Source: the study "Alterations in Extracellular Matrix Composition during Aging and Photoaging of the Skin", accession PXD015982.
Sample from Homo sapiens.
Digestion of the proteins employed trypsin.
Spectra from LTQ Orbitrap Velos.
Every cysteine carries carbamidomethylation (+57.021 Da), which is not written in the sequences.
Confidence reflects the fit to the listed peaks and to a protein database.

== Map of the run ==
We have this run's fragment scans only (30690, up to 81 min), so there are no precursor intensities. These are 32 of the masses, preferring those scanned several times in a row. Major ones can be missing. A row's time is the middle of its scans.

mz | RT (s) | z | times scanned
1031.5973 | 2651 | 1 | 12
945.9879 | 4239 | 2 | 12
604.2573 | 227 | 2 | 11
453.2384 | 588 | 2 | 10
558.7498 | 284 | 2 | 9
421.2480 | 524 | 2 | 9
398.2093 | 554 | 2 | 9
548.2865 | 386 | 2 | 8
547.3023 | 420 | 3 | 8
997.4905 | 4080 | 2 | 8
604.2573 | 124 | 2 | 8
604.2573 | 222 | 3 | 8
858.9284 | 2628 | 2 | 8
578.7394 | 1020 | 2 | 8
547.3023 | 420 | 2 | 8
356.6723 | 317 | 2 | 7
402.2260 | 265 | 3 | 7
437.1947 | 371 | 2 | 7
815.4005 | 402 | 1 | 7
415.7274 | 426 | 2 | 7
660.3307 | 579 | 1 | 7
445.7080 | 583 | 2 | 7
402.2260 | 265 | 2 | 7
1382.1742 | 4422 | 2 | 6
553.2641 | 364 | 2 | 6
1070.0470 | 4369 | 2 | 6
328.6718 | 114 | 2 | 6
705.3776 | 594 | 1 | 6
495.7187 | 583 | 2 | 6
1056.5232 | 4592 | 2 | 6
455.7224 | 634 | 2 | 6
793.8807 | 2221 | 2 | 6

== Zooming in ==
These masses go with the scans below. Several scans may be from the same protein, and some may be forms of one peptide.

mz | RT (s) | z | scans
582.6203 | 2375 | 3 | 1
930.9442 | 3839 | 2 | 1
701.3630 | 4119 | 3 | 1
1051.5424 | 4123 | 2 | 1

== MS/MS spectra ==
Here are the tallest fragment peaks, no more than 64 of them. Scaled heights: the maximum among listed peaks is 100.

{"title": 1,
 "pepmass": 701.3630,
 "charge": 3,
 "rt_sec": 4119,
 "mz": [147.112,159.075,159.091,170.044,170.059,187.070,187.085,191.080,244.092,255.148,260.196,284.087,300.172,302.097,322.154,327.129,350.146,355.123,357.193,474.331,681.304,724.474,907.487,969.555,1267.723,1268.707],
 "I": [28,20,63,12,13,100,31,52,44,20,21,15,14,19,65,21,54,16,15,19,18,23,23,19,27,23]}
Fragment assignments: 187.070 b2, 159.091 imm W, 244.092 b3, 147.112 y1, 1267.723 y11, 724.474 y6, 260.196 y2, 159.075 a2, 302.097 int(DGE), 474.331 y4, 969.555 y8, 355.123 b4-H2O, 357.193 int(WLG), 284.087 int(DGE-H2O), 300.172 int(WL)
Interpretation: ADGEYWLGLQNMHLLTLK - 0.90

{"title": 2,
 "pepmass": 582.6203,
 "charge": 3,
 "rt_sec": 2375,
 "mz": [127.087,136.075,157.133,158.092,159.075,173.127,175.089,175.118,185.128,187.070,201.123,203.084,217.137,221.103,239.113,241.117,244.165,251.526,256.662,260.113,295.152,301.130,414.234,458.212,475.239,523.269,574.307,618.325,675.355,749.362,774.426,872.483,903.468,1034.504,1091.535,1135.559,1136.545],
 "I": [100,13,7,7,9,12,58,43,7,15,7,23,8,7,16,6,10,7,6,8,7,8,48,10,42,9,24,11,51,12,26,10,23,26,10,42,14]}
Fragment assignments: 175.089 a2, 675.355 y5, 175.118 y1, 1135.559 y9, 475.239 y3, 774.426 y6, 1034.504 y8, 574.307 y4, 203.084 b2, 903.468 y7, 239.113 int(TH), 136.075 imm Y, 173.127 int(VT-CO), 458.212 y3-NH3, 159.075 int(GT), 301.130 int(YH), 201.123 int(VT), 295.152 y2-NH3, 158.092 y1-NH3, 221.103 int(TH-H2O)
Interpretation: AMLGTHTMEVTVYHR - 0.99

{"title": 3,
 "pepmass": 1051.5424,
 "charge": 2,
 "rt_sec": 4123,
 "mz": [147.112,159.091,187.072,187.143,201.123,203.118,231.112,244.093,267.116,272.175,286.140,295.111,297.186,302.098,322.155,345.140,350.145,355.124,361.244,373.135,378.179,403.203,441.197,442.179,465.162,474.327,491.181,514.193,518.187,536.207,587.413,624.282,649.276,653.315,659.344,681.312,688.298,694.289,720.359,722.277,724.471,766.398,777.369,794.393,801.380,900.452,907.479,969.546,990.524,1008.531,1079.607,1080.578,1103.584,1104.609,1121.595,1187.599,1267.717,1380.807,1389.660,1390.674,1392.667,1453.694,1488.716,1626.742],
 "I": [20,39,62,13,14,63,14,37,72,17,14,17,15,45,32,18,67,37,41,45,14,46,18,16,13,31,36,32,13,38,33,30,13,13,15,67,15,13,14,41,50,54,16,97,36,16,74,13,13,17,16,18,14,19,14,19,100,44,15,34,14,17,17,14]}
The same neutral mass as scan 1, in a different charge state and at about the same time. Recurring here: that scan's b2, b3, y1, y4, y6, y8 and y11.
Fragment assignments: 1267.717 y11, 187.072 b2, 724.471 y6, 302.098 int(DGE), 373.135 b4, 1380.807 y12, 361.244 y3, 722.277 b6, 159.091 imm W, 355.124 b4-H2O, 244.093 b3, 587.413 y5, 474.327 y4, 147.112 y1, 345.140 a4, 1080.578 y9-NH3, 1079.607 y9-H2O, 465.162 int(DGEY), 969.546 y8, 518.187 b5-H2O
Interpretation: ADGEYWLGLQNMHLLTLK - 0.99

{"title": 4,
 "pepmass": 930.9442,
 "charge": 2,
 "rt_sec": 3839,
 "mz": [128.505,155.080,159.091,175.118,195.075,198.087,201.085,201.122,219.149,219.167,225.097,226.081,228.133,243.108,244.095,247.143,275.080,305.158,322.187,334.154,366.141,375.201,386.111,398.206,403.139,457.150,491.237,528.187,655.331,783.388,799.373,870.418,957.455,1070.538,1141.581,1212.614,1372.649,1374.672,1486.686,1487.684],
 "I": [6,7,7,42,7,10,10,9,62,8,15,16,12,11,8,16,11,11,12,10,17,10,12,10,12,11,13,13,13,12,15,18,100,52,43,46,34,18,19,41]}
Fragment assignments: 957.455 y8, 219.149 a2, 1070.538 y9, 1212.614 y11, 1141.581 y10, 175.118 y1, 1372.649 y12, 1486.686 y13, 870.418 y7, 247.143 b2, 491.237 y3-NH3, 655.331 y4, 783.388 y6, 403.139 int(QNC), 322.187 y2, 228.133 int(VQ), 243.108 int(QN), 305.158 y2-NH3, 275.080 int(NC), 375.201 b3, 334.154 int(FW), 201.122 int(LS), 159.091 imm W
Interpretation: FVQNCAALSSGAFWFR - 0.99

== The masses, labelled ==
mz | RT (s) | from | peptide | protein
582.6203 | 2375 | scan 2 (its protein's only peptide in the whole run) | AMLGTHTMEVTVYHR | PMEL (rests on one peptide)
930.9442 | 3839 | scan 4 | FVQNCAALSSGAFWFR | MFAP4
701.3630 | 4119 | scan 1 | ADGEYWLGLQNMHLLTLK | MFAP4
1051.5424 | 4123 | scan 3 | ADGEYWLGLQNMHLLTLK | MFAP4

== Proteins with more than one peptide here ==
- Scans 1, 3 and 4: 2 peptides of Microfibril-associated glycoprotein 4 (MFAP4, P55083). These scans cover residues 106-123 and 195-210 of its 255 residues.